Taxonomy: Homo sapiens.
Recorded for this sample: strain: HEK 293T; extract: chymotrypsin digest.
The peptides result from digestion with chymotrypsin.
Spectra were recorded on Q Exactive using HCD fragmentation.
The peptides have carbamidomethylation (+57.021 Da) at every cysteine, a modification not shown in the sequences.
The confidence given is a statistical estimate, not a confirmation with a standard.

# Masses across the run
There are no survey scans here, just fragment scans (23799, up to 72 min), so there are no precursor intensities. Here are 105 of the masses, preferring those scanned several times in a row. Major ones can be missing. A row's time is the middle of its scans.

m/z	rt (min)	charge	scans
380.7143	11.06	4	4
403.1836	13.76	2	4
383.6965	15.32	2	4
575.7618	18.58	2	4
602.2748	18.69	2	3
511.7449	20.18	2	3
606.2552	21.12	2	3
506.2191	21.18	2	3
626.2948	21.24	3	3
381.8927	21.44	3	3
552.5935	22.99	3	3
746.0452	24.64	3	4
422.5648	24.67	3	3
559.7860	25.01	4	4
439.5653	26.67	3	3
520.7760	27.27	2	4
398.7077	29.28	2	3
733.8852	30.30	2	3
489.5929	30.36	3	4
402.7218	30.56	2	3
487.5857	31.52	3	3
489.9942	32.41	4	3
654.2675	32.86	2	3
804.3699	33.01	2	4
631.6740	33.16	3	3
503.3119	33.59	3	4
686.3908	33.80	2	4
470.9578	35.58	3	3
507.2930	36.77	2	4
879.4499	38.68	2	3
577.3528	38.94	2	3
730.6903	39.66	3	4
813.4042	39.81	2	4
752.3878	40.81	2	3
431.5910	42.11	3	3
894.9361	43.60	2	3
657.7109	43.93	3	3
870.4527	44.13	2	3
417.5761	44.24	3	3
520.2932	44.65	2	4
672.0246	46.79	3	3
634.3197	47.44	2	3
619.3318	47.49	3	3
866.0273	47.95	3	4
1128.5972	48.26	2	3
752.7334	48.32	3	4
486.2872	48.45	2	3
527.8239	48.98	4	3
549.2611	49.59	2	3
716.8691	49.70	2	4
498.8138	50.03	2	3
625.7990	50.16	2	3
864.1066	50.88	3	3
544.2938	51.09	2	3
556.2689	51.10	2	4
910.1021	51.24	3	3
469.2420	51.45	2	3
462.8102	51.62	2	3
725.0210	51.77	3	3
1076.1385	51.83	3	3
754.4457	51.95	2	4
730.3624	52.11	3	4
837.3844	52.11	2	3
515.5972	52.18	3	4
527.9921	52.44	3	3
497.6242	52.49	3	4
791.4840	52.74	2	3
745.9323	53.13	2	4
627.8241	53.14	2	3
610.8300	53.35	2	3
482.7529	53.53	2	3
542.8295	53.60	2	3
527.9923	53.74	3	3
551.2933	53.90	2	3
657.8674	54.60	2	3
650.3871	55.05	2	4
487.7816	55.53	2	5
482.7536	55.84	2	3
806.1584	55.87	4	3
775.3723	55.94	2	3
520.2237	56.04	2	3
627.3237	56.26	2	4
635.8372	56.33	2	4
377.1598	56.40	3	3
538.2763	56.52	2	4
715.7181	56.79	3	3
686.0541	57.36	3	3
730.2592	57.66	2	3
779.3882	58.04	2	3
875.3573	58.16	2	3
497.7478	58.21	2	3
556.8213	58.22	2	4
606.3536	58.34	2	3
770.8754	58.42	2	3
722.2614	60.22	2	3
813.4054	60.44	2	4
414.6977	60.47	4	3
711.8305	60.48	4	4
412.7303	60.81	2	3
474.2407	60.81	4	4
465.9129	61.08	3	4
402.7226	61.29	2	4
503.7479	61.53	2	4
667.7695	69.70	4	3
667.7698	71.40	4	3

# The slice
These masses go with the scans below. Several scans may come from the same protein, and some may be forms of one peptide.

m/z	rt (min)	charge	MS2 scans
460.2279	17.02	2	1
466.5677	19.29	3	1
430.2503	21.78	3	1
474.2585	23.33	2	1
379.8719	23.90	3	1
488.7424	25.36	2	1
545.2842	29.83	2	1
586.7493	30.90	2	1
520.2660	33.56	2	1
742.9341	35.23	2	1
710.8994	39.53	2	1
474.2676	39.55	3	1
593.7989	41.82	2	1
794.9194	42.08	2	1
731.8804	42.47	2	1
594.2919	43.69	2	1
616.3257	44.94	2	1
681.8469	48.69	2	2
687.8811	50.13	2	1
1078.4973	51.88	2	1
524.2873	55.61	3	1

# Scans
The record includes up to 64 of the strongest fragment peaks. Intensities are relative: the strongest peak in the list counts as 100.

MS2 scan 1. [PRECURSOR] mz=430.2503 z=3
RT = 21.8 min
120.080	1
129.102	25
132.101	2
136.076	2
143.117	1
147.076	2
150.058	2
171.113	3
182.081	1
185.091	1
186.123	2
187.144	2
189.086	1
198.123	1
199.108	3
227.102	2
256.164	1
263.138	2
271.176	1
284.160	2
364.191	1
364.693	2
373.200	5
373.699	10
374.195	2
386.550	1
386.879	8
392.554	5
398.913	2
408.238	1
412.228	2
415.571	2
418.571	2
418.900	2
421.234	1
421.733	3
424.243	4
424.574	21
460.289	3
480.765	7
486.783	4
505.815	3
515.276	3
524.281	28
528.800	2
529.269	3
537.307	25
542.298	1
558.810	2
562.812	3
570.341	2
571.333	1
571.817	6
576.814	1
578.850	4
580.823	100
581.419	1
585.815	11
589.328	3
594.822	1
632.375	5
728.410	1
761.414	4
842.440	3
Call: KSTINREATRL
Confidence: 99%
Not ruled out: -
From: ATP-dependent RNA helicase DHX30 (DHX30, Q7L2E3)
What each peak is:
m/z 132.101: y1
m/z 186.123: y3-H2O²⁺
m/z 189.086: int(ST)
m/z 198.123: b2-H2O
m/z 199.108: b2-NH3
m/z 271.176: y2-NH3
m/z 421.234: y7-H2O²⁺
m/z 424.243: p-H2O³⁺
m/z 424.574: p-NH3³⁺
m/z 460.289: y4
m/z 486.783: y8²⁺
m/z 537.307: y9²⁺
m/z 571.817: y10-H2O²⁺
m/z 580.823: y10²⁺
m/z 589.328: y5
m/z 728.410: y6-NH3
m/z 842.440: y7-NH3

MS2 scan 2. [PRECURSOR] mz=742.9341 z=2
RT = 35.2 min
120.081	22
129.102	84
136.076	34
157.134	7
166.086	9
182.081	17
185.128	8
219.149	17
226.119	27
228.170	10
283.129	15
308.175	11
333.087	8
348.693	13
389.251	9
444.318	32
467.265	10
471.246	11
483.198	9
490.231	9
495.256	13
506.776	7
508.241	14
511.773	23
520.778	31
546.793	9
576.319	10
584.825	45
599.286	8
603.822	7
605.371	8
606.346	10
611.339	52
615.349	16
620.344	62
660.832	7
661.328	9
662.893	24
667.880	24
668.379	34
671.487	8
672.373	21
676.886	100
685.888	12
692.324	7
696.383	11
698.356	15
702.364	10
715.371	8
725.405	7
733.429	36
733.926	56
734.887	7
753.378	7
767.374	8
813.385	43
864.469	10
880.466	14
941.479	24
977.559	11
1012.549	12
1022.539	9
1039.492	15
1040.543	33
Call: QNRAEVDKVKALL isolated at M+1
Confidence: 99%
Not ruled out: -
From: ATP-dependent RNA helicase DHX30 (DHX30, Q7L2E3)
What each peak is:
m/z 157.134: int(AL-CO)
m/z 185.128: int(AL)
m/z 228.170: int(KV)
m/z 444.318: y4
m/z 471.246: b8²⁺
m/z 511.773: b9-H2O²⁺
m/z 520.778: b9²⁺
m/z 584.825: b10²⁺
m/z 599.286: b5
m/z 611.339: b11-H2O²⁺
m/z 620.344: b11²⁺
m/z 667.880: b12-H2O²⁺
m/z 668.379: b12-NH3²⁺
m/z 671.487: y6
m/z 676.886: b12²⁺
m/z 698.356: b6
m/z 733.429: p-H2O²⁺
m/z 733.926: p-NH3²⁺
m/z 813.385: b7
m/z 941.479: b8
m/z 1012.549: a9
m/z 1022.539: b9-H2O
m/z 1040.543: b9

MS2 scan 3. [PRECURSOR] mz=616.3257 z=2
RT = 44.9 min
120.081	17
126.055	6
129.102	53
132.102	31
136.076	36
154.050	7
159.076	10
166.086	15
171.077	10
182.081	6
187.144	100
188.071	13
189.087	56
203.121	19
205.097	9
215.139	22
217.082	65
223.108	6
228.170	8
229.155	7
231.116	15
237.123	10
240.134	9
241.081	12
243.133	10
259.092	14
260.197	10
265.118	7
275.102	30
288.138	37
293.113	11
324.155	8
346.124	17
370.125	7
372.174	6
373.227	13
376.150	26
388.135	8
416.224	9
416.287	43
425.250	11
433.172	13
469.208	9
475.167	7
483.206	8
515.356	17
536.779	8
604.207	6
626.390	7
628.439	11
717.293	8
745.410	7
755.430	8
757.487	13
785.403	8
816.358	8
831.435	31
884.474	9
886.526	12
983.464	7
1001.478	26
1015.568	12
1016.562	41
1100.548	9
Call: SEEEELVKGVL
Confidence: 99%
Not ruled out: -
From: ATP-dependent RNA helicase DHX30 (DHX30, Q7L2E3)
What each peak is:
m/z 132.102: y1
m/z 189.087: a2
m/z 217.082: b2
m/z 346.124: b3
m/z 370.125: int(EEE-H2O)
m/z 372.174: int(EEL)
m/z 388.135: int(EEE)
m/z 416.287: y4
m/z 475.167: b4
m/z 515.356: y5
m/z 604.207: b5
m/z 628.439: y6
m/z 717.293: b6
m/z 757.487: y7
m/z 816.358: b7
m/z 886.526: y8
m/z 983.464: b9-H2O
m/z 1001.478: b9
m/z 1015.568: y9
m/z 1100.548: b10

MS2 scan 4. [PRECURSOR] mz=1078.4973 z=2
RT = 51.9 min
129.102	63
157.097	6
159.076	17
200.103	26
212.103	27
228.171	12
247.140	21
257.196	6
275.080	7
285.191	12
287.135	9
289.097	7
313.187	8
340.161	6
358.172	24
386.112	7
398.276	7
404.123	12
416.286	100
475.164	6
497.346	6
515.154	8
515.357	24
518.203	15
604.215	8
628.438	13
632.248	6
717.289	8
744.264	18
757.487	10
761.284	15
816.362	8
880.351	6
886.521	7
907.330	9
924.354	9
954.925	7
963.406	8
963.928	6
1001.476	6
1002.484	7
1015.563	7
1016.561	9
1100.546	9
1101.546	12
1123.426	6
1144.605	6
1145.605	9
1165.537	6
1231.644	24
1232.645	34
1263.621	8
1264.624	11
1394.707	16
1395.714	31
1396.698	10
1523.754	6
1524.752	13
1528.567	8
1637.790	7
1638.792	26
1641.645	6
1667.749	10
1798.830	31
Call: ASAQCNEYSEEEELVKGVL isolated at M+1
Confidence: 99%
Not ruled out: -
From: ATP-dependent RNA helicase DHX30 (DHX30, Q7L2E3)
What each peak is:
m/z 129.102: int(GV-CO)
m/z 157.097: int(GV)
m/z 159.076: b2
m/z 200.103: int(AQ)
m/z 212.103: b3-H2O
m/z 228.171: int(VK)
m/z 275.080: int(CN)
m/z 285.191: int(VKG)
m/z 287.135: int(SAQ)
m/z 289.097: int(QC)
m/z 340.161: b4-H2O
m/z 358.172: b4
m/z 386.112: int(CNE-H2O)
m/z 398.276: y4-H2O
m/z 404.123: int(CNE)
m/z 416.286: y4
m/z 475.164: int(SEEE)
m/z 515.357: y5
m/z 518.203: b5
m/z 628.438: y6
m/z 632.248: b6
m/z 744.264: b7-NH3
m/z 757.487: y7
m/z 761.284: b7
m/z 886.521: y8
m/z 907.330: b8-NH3
m/z 924.354: b8
m/z 954.925: y16-NH3²⁺
m/z 1015.563: y9
m/z 1016.561: y9+i
m/z 1144.605: y10
m/z 1145.605: y10+i
m/z 1231.644: y11
m/z 1232.645: y11+i
m/z 1394.707: y12
m/z 1395.714: y12+i
m/z 1523.754: y13
m/z 1524.752: y13+i
m/z 1637.790: y14
m/z 1638.792: y14+i

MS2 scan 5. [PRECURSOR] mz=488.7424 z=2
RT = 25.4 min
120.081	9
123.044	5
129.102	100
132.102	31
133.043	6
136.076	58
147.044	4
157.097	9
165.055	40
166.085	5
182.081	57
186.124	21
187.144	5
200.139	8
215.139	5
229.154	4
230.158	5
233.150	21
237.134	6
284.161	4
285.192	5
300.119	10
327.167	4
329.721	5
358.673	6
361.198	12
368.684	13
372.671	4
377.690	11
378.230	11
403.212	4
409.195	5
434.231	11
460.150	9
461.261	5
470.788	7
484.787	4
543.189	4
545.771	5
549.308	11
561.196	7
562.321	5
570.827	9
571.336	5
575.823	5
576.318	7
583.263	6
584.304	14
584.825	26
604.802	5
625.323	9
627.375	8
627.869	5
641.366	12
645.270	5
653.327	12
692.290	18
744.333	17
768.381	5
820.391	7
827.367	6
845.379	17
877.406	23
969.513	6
Call: VGKPSDCTL
Confidence: 98%
Not ruled out: -
From: ATP-dependent RNA helicase DHX30 (DHX30, Q7L2E3)
What each peak is:
m/z 129.102: a2
m/z 132.102: y1
m/z 133.043: Imm-C(cam)
m/z 157.097: b2
m/z 215.139: y2-H2O
m/z 233.150: y2
m/z 285.192: b3
m/z 300.119: int(PSD)
m/z 372.671: b7²⁺
m/z 460.150: int(PSDC)
m/z 561.196: int(PSDCT)
m/z 584.304: b6
m/z 692.290: y6
m/z 744.333: b7
m/z 820.391: y7
m/z 827.367: b8-H2O
m/z 845.379: b8
m/z 877.406: y8

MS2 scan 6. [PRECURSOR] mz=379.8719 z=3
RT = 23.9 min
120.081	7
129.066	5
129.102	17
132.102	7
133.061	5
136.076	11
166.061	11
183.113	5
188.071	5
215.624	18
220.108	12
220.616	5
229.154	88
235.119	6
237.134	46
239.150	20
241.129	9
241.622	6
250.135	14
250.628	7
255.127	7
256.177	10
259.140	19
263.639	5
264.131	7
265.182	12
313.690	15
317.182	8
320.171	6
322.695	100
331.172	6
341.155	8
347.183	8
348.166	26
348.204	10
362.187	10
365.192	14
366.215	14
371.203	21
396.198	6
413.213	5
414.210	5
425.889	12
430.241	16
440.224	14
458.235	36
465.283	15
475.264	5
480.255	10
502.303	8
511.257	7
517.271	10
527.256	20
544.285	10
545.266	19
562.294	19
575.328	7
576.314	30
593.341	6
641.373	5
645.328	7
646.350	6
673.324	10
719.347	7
Call: VRDSSQVHPL
Confidence: 99%
Not ruled out: -
From: ATP-dependent RNA helicase DHX30 (DHX30, Q7L2E3)
What each peak is:
m/z 120.081: b2-NH3²⁺
m/z 132.102: y1
m/z 220.616: b4-H2O²⁺
m/z 229.154: y2
m/z 239.150: b2-NH3
m/z 256.177: b2
m/z 264.131: b5-H2O²⁺
m/z 348.204: y3-H2O
m/z 365.192: int(QVH)
m/z 366.215: y3
m/z 371.203: b3
m/z 430.241: a4
m/z 440.224: b4-H2O
m/z 458.235: b4
m/z 465.283: y4
m/z 511.257: y9-NH3²⁺
m/z 517.271: a5
m/z 527.256: b5-H2O
m/z 545.266: b5
m/z 576.314: y5-NH3
m/z 593.341: y5
m/z 645.328: a6
m/z 673.324: b6

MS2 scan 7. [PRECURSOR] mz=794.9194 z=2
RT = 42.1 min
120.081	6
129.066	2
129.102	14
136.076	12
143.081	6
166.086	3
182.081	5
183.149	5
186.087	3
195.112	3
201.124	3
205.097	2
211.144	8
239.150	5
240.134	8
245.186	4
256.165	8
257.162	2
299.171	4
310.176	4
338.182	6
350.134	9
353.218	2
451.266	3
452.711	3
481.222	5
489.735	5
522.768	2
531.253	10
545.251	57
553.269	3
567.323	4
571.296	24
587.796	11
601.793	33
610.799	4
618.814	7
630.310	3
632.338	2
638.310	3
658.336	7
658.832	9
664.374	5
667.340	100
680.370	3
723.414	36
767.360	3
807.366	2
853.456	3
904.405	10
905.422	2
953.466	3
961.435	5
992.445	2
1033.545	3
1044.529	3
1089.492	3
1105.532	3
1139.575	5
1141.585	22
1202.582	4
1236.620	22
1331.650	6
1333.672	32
Call: AALPPSVQEEHGQLL
Confidence: 99%
Not ruled out: -
From: ATP-dependent RNA helicase DHX30 (DHX30, Q7L2E3)
What each peak is:
m/z 143.081: b2
m/z 183.149: int(LP-CO)
m/z 186.087: int(GQ)
m/z 195.112: int(PP)
m/z 211.144: int(LP)
m/z 245.186: y2
m/z 256.165: b3
m/z 299.171: int(GQL)
m/z 353.218: b4
m/z 567.323: y5
m/z 618.814: y11²⁺
m/z 638.310: int(PPSVQE)
m/z 658.336: y12-H2O²⁺
m/z 658.832: y12-NH3²⁺
m/z 667.340: y12²⁺
m/z 953.466: y8
m/z 1139.575: y10
m/z 1236.620: y11
m/z 1333.672: y12

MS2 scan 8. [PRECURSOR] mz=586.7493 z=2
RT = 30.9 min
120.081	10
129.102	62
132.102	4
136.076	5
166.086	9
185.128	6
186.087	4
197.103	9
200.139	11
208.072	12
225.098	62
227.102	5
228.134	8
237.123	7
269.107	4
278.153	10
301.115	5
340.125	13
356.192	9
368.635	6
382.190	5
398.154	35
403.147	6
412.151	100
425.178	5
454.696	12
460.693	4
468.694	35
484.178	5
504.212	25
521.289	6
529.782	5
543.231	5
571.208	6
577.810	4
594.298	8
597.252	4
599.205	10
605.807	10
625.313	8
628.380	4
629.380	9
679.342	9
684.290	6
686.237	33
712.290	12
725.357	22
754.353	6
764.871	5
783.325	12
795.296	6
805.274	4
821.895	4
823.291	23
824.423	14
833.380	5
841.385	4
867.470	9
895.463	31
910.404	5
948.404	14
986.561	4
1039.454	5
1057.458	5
Call: SHDSGSDHLAF
Confidence: 99%
Not ruled out: -
From: ATP-dependent RNA helicase DHX30 (DHX30, Q7L2E3)
What each peak is:
m/z 120.081: Imm-F
m/z 166.086: y1
m/z 185.128: int(LA)
m/z 197.103: a2
m/z 225.098: b2
m/z 237.123: y2
m/z 340.125: b3
m/z 403.147: b8-H2O²⁺
m/z 412.151: b8²⁺
m/z 468.694: b9²⁺
m/z 484.178: b5
m/z 504.212: b10²⁺
m/z 543.231: y10²⁺
m/z 571.208: b6
m/z 686.237: b7
m/z 795.296: a8
m/z 823.291: b8
m/z 833.380: y8
m/z 948.404: y9

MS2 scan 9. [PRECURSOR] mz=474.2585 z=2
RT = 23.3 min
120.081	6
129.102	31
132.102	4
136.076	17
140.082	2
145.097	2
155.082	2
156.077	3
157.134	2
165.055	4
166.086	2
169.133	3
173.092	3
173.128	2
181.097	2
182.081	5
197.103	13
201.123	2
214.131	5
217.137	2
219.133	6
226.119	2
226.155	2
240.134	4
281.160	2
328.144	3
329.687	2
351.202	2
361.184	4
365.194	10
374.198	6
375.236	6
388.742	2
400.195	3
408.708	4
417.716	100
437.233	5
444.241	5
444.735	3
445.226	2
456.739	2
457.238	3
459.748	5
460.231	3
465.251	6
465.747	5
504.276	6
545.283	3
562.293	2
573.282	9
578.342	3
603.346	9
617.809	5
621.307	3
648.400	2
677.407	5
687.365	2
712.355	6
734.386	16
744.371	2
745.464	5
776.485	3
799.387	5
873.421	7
Call: GRMVERSL
Confidence: 99%
Not ruled out: -
From: ATP-dependent RNA helicase DHX30 (DHX30, Q7L2E3)
What each peak is:
m/z 132.102: y1
m/z 197.103: b2-NH3
m/z 201.123: y2-H2O
m/z 214.131: b2
m/z 219.133: y2
m/z 328.144: b3-NH3
m/z 365.194: b6²⁺
m/z 375.236: y3
m/z 400.195: b7-NH3²⁺
m/z 408.708: b7²⁺
m/z 437.233: y7-NH3²⁺
m/z 444.241: b4
m/z 465.251: p-H2O²⁺
m/z 465.747: p-NH3²⁺
m/z 504.276: y4
m/z 545.283: a5
m/z 573.282: b5
m/z 603.346: y5
m/z 712.355: b6-NH3
m/z 734.386: y6
m/z 799.387: b7-NH3

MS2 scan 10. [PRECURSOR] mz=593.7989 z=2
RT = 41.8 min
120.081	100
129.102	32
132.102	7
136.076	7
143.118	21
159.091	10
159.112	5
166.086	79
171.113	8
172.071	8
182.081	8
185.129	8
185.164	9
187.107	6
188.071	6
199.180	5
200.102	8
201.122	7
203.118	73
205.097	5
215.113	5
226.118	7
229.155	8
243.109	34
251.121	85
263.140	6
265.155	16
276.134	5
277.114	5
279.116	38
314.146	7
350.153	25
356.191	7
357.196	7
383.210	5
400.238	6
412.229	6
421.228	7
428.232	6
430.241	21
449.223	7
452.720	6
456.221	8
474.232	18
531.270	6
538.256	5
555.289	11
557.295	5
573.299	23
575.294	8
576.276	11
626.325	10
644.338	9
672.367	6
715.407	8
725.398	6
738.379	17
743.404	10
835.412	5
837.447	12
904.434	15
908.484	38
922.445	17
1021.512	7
Call: FMAVKSNGSVF
Confidence: 99%
Not ruled out: -
From: ATP-dependent RNA helicase DHX30 (DHX30, Q7L2E3)
What each peak is:
m/z 120.081: Imm-F
m/z 143.118: int(AV-CO)
m/z 159.112: int(SV-CO)
m/z 166.086: y1
m/z 171.113: int(AV)
m/z 172.071: int(NG)
m/z 187.107: int(SV)
m/z 251.121: a2
m/z 265.155: y2
m/z 279.116: b2
m/z 350.153: b3
m/z 421.228: a4
m/z 449.223: b4
m/z 452.720: b9-H2O²⁺
m/z 738.379: y7
m/z 835.412: b8
m/z 837.447: y8
m/z 904.434: b9-H2O
m/z 908.484: y9
m/z 922.445: b9
m/z 1021.512: b10

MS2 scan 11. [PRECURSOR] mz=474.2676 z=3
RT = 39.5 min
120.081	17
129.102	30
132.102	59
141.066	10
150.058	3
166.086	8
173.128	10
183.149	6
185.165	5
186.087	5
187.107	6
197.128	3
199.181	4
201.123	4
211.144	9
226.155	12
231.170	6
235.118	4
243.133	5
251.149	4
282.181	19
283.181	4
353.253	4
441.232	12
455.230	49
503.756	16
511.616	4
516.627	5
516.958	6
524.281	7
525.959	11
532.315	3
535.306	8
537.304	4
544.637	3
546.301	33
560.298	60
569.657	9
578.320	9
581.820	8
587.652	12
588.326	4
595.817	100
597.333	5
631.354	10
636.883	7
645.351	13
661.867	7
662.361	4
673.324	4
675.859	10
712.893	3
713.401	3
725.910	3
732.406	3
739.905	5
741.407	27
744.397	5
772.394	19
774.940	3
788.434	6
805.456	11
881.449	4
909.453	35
Call: VRDSSQVHPLAVL
Confidence: 99%
Not ruled out: -
From: ATP-dependent RNA helicase DHX30 (DHX30, Q7L2E3)
What each peak is:
m/z 120.081: b2-NH3²⁺
m/z 132.102: y1
m/z 183.149: int(PL-CO)
m/z 211.144: int(PL)
m/z 231.170: y2
m/z 235.118: int(HP)
m/z 282.181: int(PLA)
m/z 455.230: b8²⁺
m/z 503.756: b9²⁺
m/z 560.298: b10²⁺
m/z 595.817: b11²⁺
m/z 645.351: b12²⁺
m/z 673.324: b6
m/z 744.397: a7
m/z 772.394: b7
m/z 909.453: b8

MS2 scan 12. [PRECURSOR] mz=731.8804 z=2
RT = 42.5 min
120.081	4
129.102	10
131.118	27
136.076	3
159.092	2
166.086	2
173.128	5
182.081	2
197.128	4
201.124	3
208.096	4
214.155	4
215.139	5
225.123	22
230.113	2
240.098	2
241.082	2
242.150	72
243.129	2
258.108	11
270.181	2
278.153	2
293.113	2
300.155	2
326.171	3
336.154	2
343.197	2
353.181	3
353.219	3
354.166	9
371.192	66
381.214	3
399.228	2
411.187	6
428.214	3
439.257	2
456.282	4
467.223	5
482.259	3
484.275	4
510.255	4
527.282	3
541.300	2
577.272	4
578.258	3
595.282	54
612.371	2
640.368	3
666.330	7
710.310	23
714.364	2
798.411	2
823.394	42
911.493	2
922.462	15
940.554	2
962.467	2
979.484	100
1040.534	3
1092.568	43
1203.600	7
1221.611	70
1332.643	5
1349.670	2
Call: LQEIGVLDQREY
Confidence: 99%
Not ruled out: -
From: ATP-dependent RNA helicase DHX30 (DHX30, Q7L2E3)
What each peak is:
m/z 136.076: Imm-Y
m/z 182.081: y1
m/z 214.155: a2
m/z 225.123: b2-NH3
m/z 230.113: int(QE-CO)
m/z 240.098: int(QE-H2O)
m/z 242.150: b2
m/z 258.108: int(QE)
m/z 270.181: int(IGV)
m/z 293.113: y2-H2O
m/z 300.155: int(EIG)
m/z 343.197: a3
m/z 353.181: b3-H2O
m/z 354.166: b3-NH3
m/z 371.192: b3
m/z 428.214: int(QEIG)
m/z 456.282: a4
m/z 467.223: y3
m/z 484.275: b4
m/z 541.300: b5
m/z 577.272: y4-H2O
m/z 578.258: y4-NH3
m/z 595.282: y4
m/z 612.371: a6
m/z 640.368: b6
m/z 666.330: y11-H2O²⁺
m/z 710.310: y5
m/z 823.394: y6
m/z 922.462: y7
m/z 979.484: y8
m/z 1092.568: y9
m/z 1203.600: y10-H2O
m/z 1221.611: y10
m/z 1332.643: y11-NH3
m/z 1349.670: y11

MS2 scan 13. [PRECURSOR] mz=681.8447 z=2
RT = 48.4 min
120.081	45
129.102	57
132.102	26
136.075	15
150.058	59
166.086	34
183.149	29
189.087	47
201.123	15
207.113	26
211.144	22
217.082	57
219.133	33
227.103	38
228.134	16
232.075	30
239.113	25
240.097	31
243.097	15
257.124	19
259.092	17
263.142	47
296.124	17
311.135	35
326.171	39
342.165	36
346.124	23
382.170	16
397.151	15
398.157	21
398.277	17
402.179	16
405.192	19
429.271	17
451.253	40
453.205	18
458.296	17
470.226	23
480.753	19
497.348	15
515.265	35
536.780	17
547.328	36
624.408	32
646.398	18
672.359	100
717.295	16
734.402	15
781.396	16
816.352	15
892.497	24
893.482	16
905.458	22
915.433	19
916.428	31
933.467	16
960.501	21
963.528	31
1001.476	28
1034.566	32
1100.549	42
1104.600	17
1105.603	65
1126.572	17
Against scan 3, this peptide measures about 131.04 Da heavier. Recurring here: scan 3's b2, b3, b6, b9 and b10. Moved by the same mass: scan 3's y1 to 263.142 (y2 here), y4 to 547.328 (y5 here), y5 to 646.398 (y6 here).
Call: SEEEELVKGVLM
Confidence: 99%
Not ruled out: -
From: ATP-dependent RNA helicase DHX30 (DHX30, Q7L2E3)
What each peak is:
m/z 150.058: y1
m/z 189.087: a2
m/z 217.082: b2
m/z 263.142: y2
m/z 346.124: b3
m/z 398.277: int(LVKG)
m/z 547.328: y5
m/z 646.398: y6
m/z 717.295: b6
m/z 1001.476: b9
m/z 1100.549: b10

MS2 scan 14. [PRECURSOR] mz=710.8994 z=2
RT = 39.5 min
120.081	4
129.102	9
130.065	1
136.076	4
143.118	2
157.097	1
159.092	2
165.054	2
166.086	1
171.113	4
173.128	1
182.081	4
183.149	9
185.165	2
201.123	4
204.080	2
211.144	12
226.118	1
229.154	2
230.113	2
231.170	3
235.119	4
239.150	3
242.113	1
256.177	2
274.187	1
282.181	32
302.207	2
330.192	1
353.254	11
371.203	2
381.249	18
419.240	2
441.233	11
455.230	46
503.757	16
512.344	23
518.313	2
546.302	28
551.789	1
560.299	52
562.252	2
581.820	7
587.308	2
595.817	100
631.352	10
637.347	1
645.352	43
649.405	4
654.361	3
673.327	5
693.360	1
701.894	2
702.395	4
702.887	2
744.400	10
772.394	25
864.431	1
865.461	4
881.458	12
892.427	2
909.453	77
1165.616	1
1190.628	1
Same neutral mass as scan 11, in a different charge state and at about the same time. The peaks in common include that scan's b7, b8, b8²⁺, b9²⁺, b10²⁺, b11²⁺, b12²⁺ and y2.
Call: VRDSSQVHPLAVL
Confidence: 99%
Not ruled out: -
From: ATP-dependent RNA helicase DHX30 (DHX30, Q7L2E3)
What each peak is:
m/z 143.118: int(AV-CO)
m/z 171.113: int(AV)
m/z 183.149: int(PL-CO)
m/z 211.144: int(PL)
m/z 231.170: y2
m/z 235.119: int(HP)
m/z 239.150: b2-NH3
m/z 256.177: b2
m/z 282.181: int(PLA)
m/z 302.207: y3
m/z 371.203: b3
m/z 381.249: int(PLAV)
m/z 419.240: int(HPLA)
m/z 455.230: b8²⁺
m/z 503.757: b9²⁺
m/z 512.344: y5
m/z 551.789: b10-NH3²⁺
m/z 560.299: b10²⁺
m/z 587.308: b11-NH3²⁺
m/z 595.817: b11²⁺
m/z 645.352: b12²⁺
m/z 649.405: y6
m/z 673.327: b6
m/z 701.894: p-H2O²⁺
m/z 702.395: p-H2O²⁺+i
m/z 744.400: a7
m/z 772.394: b7
m/z 881.458: a8
m/z 892.427: b8-NH3
m/z 909.453: b8
m/z 1165.616: y11
m/z 1190.628: b11

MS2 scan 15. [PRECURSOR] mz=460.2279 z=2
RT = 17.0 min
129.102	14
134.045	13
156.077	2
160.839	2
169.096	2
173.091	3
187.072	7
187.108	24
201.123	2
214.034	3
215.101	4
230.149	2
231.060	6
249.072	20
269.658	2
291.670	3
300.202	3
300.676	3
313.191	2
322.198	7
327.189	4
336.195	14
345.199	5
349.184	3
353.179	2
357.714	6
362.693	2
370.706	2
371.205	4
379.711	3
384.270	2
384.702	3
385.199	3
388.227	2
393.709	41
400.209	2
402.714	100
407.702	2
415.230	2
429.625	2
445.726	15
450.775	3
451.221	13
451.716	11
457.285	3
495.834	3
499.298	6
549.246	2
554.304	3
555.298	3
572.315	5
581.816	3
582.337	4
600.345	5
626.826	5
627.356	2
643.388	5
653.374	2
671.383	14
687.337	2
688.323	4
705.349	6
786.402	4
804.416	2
Call: DVRKTADD
Confidence: 99%
Not ruled out: -
From: ATP-dependent RNA helicase DHX30 (DHX30, Q7L2E3)
What each peak is:
m/z 134.045: y1
m/z 173.091: int(TA)
m/z 187.072: int(AD)
m/z 187.108: a2
m/z 215.101: b2
m/z 230.149: int(KT)
m/z 231.060: y2-H2O
m/z 249.072: y2
m/z 291.670: b5-H2O²⁺
m/z 300.676: b5²⁺
m/z 327.189: b6-H2O²⁺
m/z 336.195: b6²⁺
m/z 353.179: y6²⁺
m/z 371.205: b3
m/z 384.270: int(VRK)
m/z 384.702: b7-H2O²⁺
m/z 385.199: b7-NH3²⁺
m/z 393.709: b7²⁺
m/z 402.714: y7²⁺
m/z 451.221: p-H2O²⁺
m/z 451.716: p-NH3²⁺
m/z 457.285: int(RKTA)
m/z 499.298: b4
m/z 549.246: y5
m/z 582.337: b5-H2O
m/z 600.345: b5
m/z 643.388: a6
m/z 653.374: b6-H2O
m/z 671.383: b6
m/z 687.337: y6-H2O
m/z 688.323: y6-NH3
m/z 705.349: y6
m/z 786.402: b7
m/z 804.416: y7

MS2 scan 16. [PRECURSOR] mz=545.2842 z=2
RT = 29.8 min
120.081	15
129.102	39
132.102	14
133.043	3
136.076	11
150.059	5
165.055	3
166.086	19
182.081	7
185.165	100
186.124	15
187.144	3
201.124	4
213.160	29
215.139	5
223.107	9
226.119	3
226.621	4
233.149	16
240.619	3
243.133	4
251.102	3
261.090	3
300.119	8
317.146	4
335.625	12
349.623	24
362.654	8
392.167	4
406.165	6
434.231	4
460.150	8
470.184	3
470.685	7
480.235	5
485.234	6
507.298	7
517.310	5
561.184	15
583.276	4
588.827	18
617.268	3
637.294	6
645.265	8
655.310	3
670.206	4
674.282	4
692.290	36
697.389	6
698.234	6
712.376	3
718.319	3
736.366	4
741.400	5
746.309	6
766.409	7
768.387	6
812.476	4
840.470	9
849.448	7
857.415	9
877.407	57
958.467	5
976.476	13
Against scan 5, this peptide measures about 113.08 Da heavier. Shared peaks include that scan's y1, y2, y6 and y8. Shifted by that mass: that scan's b6 to 697.389 (b7 here), b7 to 857.415 (b8 here), b8 to 958.467 (b9 here).
Call: LVGKPSDCTL
Confidence: 99%
Not ruled out: -
From: ATP-dependent RNA helicase DHX30 (DHX30, Q7L2E3)
What each peak is:
m/z 132.102: y1
m/z 133.043: Imm-C(cam)
m/z 185.165: a2
m/z 186.124: int(GK)
m/z 213.160: b2
m/z 215.139: y2-H2O
m/z 233.149: y2
m/z 300.119: int(PSD)
m/z 460.150: int(PSDC)
m/z 674.282: y6-H2O
m/z 692.290: y6
m/z 697.389: b7
m/z 857.415: b8
m/z 877.407: y8
m/z 958.467: b9
m/z 976.476: y9

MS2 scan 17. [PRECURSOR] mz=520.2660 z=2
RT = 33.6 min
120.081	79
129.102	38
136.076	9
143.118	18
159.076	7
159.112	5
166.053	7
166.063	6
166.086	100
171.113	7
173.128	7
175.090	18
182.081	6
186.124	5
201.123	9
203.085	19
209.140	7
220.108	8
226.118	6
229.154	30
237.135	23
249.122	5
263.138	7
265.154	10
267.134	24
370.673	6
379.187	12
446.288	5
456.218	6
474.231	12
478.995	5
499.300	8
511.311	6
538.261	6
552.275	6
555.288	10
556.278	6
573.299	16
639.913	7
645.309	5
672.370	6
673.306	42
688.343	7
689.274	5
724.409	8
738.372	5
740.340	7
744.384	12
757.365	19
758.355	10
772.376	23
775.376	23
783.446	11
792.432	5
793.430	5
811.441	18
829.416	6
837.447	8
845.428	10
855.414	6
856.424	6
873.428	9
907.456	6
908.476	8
Compared with scan 10, the neutral mass is about 147.07 Da lighter. Recurring here: scan 10's y1, y2, y7, y8 and y9. Shifted by that mass: that scan's b3 to 203.085 (b2 here), b8 to 688.343 (b7 here), b9 to 775.376 (b8 here).
Call: MAVKSNGSVF
Confidence: 95%
Not ruled out: -
From: ATP-dependent RNA helicase DHX30 (DHX30, Q7L2E3)
What each peak is:
m/z 120.081: Imm-F
m/z 166.086: y1
m/z 175.090: a2
m/z 203.085: b2
m/z 265.154: y2
m/z 379.187: b8-H2O²⁺
m/z 688.343: b7
m/z 738.372: y7
m/z 757.365: b8-H2O
m/z 758.355: b8-NH3
m/z 775.376: b8
m/z 837.447: y8
m/z 908.476: y9

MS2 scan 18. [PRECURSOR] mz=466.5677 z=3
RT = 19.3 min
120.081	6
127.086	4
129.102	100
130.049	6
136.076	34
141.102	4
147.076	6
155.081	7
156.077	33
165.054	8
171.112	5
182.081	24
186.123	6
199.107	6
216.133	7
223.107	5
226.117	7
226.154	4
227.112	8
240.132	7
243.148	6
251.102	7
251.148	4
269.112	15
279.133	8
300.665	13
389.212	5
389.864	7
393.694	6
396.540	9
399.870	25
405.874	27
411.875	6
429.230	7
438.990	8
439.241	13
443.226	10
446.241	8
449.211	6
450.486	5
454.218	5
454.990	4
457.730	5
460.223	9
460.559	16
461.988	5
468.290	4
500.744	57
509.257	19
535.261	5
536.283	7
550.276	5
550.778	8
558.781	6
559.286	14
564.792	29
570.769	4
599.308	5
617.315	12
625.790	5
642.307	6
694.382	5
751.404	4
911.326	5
Call: no confident match

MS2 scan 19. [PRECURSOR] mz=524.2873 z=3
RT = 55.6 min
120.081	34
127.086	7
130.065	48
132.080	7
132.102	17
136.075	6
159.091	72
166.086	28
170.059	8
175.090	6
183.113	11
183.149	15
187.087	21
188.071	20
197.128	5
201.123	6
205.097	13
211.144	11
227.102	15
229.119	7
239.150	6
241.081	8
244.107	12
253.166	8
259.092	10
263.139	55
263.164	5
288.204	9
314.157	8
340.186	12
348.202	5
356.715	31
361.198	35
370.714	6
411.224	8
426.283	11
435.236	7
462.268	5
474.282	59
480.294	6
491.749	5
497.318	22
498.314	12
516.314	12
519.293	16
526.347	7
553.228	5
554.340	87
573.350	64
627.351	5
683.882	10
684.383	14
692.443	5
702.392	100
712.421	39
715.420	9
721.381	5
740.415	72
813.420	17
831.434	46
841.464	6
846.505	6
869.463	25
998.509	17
Call: VRAVAGWEEVLRW
Confidence: 99%
Not ruled out: -
From: ATP-dependent RNA helicase DHX30 (DHX30, Q7L2E3)
What each peak is:
m/z 120.081: b2-NH3²⁺
m/z 159.091: Imm-W
m/z 187.087: y1-H2O
m/z 201.123: int(EV-CO)
m/z 205.097: y1
m/z 229.119: int(EV)
m/z 239.150: b2-NH3
m/z 241.081: int(EE-H2O)
m/z 244.107: int(GW)
m/z 259.092: int(EE)
m/z 361.198: y2
m/z 370.714: b7²⁺
m/z 426.283: b4
m/z 435.236: b8²⁺
m/z 474.282: y3
m/z 480.294: b5-NH3
m/z 497.318: b5
m/z 526.347: a6
m/z 554.340: b6
m/z 573.350: y4
m/z 683.882: b12²⁺
m/z 684.383: y5-H2O
m/z 702.392: y5
m/z 712.421: a7
m/z 740.415: b7
m/z 813.420: y6-H2O
m/z 831.434: y6
m/z 841.464: a8
m/z 869.463: b8
m/z 998.509: b9

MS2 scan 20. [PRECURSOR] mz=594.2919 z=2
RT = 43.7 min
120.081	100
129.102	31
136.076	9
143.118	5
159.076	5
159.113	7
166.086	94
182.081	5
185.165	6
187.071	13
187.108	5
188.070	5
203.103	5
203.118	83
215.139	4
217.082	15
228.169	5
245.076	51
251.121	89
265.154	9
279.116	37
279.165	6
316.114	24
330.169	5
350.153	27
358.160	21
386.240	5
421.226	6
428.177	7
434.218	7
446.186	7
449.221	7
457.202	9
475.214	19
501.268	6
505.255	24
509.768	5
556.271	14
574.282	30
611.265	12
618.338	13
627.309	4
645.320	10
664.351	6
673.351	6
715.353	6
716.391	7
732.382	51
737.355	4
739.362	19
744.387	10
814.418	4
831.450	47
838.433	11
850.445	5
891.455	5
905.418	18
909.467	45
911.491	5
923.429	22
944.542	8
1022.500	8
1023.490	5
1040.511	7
Compared with scan 10, this peptide measures about 0.99 Da heavier. Recurring here: scan 10's b2, b3, b4, y1 and y2. Shifted by that mass: scan 10's b9 to 923.429, b10 to 1022.500, y7 to 739.362, y8 to 838.433, y9 to 909.467.
Call: FMAVKSN(deam)GSVF
Confidence: 95%
Not ruled out: -
From: ATP-dependent RNA helicase DHX30 (DHX30, Q7L2E3)
What each peak is:
m/z 120.081: Imm-F
m/z 159.113: int(SV-CO)
m/z 166.086: y1
m/z 187.108: int(SV)
m/z 228.169: int(VK)
m/z 251.121: a2
m/z 265.154: y2
m/z 279.116: b2
m/z 350.153: b3
m/z 386.240: int(AVKS)
m/z 421.226: a4
m/z 449.221: b4
m/z 611.265: y6
m/z 664.351: b6
m/z 739.362: y7
m/z 838.433: y8
m/z 891.455: y9-H2O
m/z 905.418: b9-H2O
m/z 909.467: y9
m/z 923.429: b9
m/z 1022.500: b10
m/z 1023.490: y10-NH3
m/z 1040.511: y10

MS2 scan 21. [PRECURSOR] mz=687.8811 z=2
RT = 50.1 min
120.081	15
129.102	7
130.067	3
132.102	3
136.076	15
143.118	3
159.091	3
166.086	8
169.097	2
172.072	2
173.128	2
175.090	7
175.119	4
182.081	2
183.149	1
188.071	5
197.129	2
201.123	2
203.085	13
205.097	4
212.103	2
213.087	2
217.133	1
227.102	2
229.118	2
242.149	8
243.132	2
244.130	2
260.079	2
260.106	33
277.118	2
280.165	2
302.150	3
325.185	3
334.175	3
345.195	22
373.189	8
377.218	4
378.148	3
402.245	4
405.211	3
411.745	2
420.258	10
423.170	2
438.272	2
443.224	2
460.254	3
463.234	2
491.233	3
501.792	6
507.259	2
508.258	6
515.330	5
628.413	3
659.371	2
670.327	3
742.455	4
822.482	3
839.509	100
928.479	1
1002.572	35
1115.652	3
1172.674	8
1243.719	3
Call: MAGLYPNLIQVR
Confidence: 99%
Not ruled out: -
From: ATP-dependent RNA helicase DHX30 (DHX30, Q7L2E3)
What each peak is:
m/z 136.076: Imm-Y
m/z 175.090: a2
m/z 175.119: y1
m/z 203.085: b2
m/z 212.103: int(PN)
m/z 242.149: int(IQ)
m/z 260.106: b3
m/z 325.185: int(PNL)
m/z 334.175: int(GLY)
m/z 345.195: a4
m/z 373.189: b4
m/z 402.245: y3
m/z 405.211: int(AGLY)
m/z 411.745: y7-NH3²⁺
m/z 420.258: y7²⁺
m/z 438.272: int(PNLI)
m/z 501.792: y8²⁺
m/z 515.330: y4
m/z 628.413: y5
m/z 742.455: y6
m/z 822.482: y7-NH3
m/z 839.509: y7
m/z 1002.572: y8
m/z 1115.652: y9
m/z 1172.674: y10
m/z 1243.719: y11

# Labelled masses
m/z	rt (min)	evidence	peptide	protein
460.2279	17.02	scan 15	DVRKTADD	DHX30
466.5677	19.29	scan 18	not assigned	-
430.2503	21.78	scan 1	KSTINREATRL	DHX30
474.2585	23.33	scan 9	GRMVERSL	DHX30
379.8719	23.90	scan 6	VRDSSQVHPL	DHX30
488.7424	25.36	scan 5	VGKPSDCTL	DHX30
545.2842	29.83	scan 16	LVGKPSDCTL	DHX30
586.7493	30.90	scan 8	SHDSGSDHLAF	DHX30
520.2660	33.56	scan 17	MAVKSNGSVF	DHX30
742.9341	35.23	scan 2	QNRAEVDKVKALL isolated at M+1	DHX30
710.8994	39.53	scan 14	VRDSSQVHPLAVL	DHX30
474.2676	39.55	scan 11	VRDSSQVHPLAVL	DHX30
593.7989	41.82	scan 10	FMAVKSNGSVF	DHX30
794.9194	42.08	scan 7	AALPPSVQEEHGQLL	DHX30
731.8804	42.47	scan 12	LQEIGVLDQREY	DHX30
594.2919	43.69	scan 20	FMAVKSN(deam)GSVF	DHX30
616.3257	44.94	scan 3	SEEEELVKGVL	DHX30
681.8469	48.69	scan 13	SEEEELVKGVLM	DHX30
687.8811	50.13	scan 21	MAGLYPNLIQVR	DHX30
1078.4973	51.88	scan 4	ASAQCNEYSEEEELVKGVL isolated at M+1	DHX30
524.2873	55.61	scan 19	VRAVAGWEEVLRW	DHX30

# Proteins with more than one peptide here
- Scans 1, 2, 3, 4, 5, 6, 7, 8, 9, 10, 11, 12, 13, 14, 15, 16, 17, 19, 20 and 21: 18 peptides of ATP-dependent RNA helicase DHX30 (DHX30, Q7L2E3). These scans cover residues 855-866, 916-952, 991-1031, 1059-1069, 1077-1100, 1146-1153, 1158-1172 and 1187-1194 of its 1194 residues.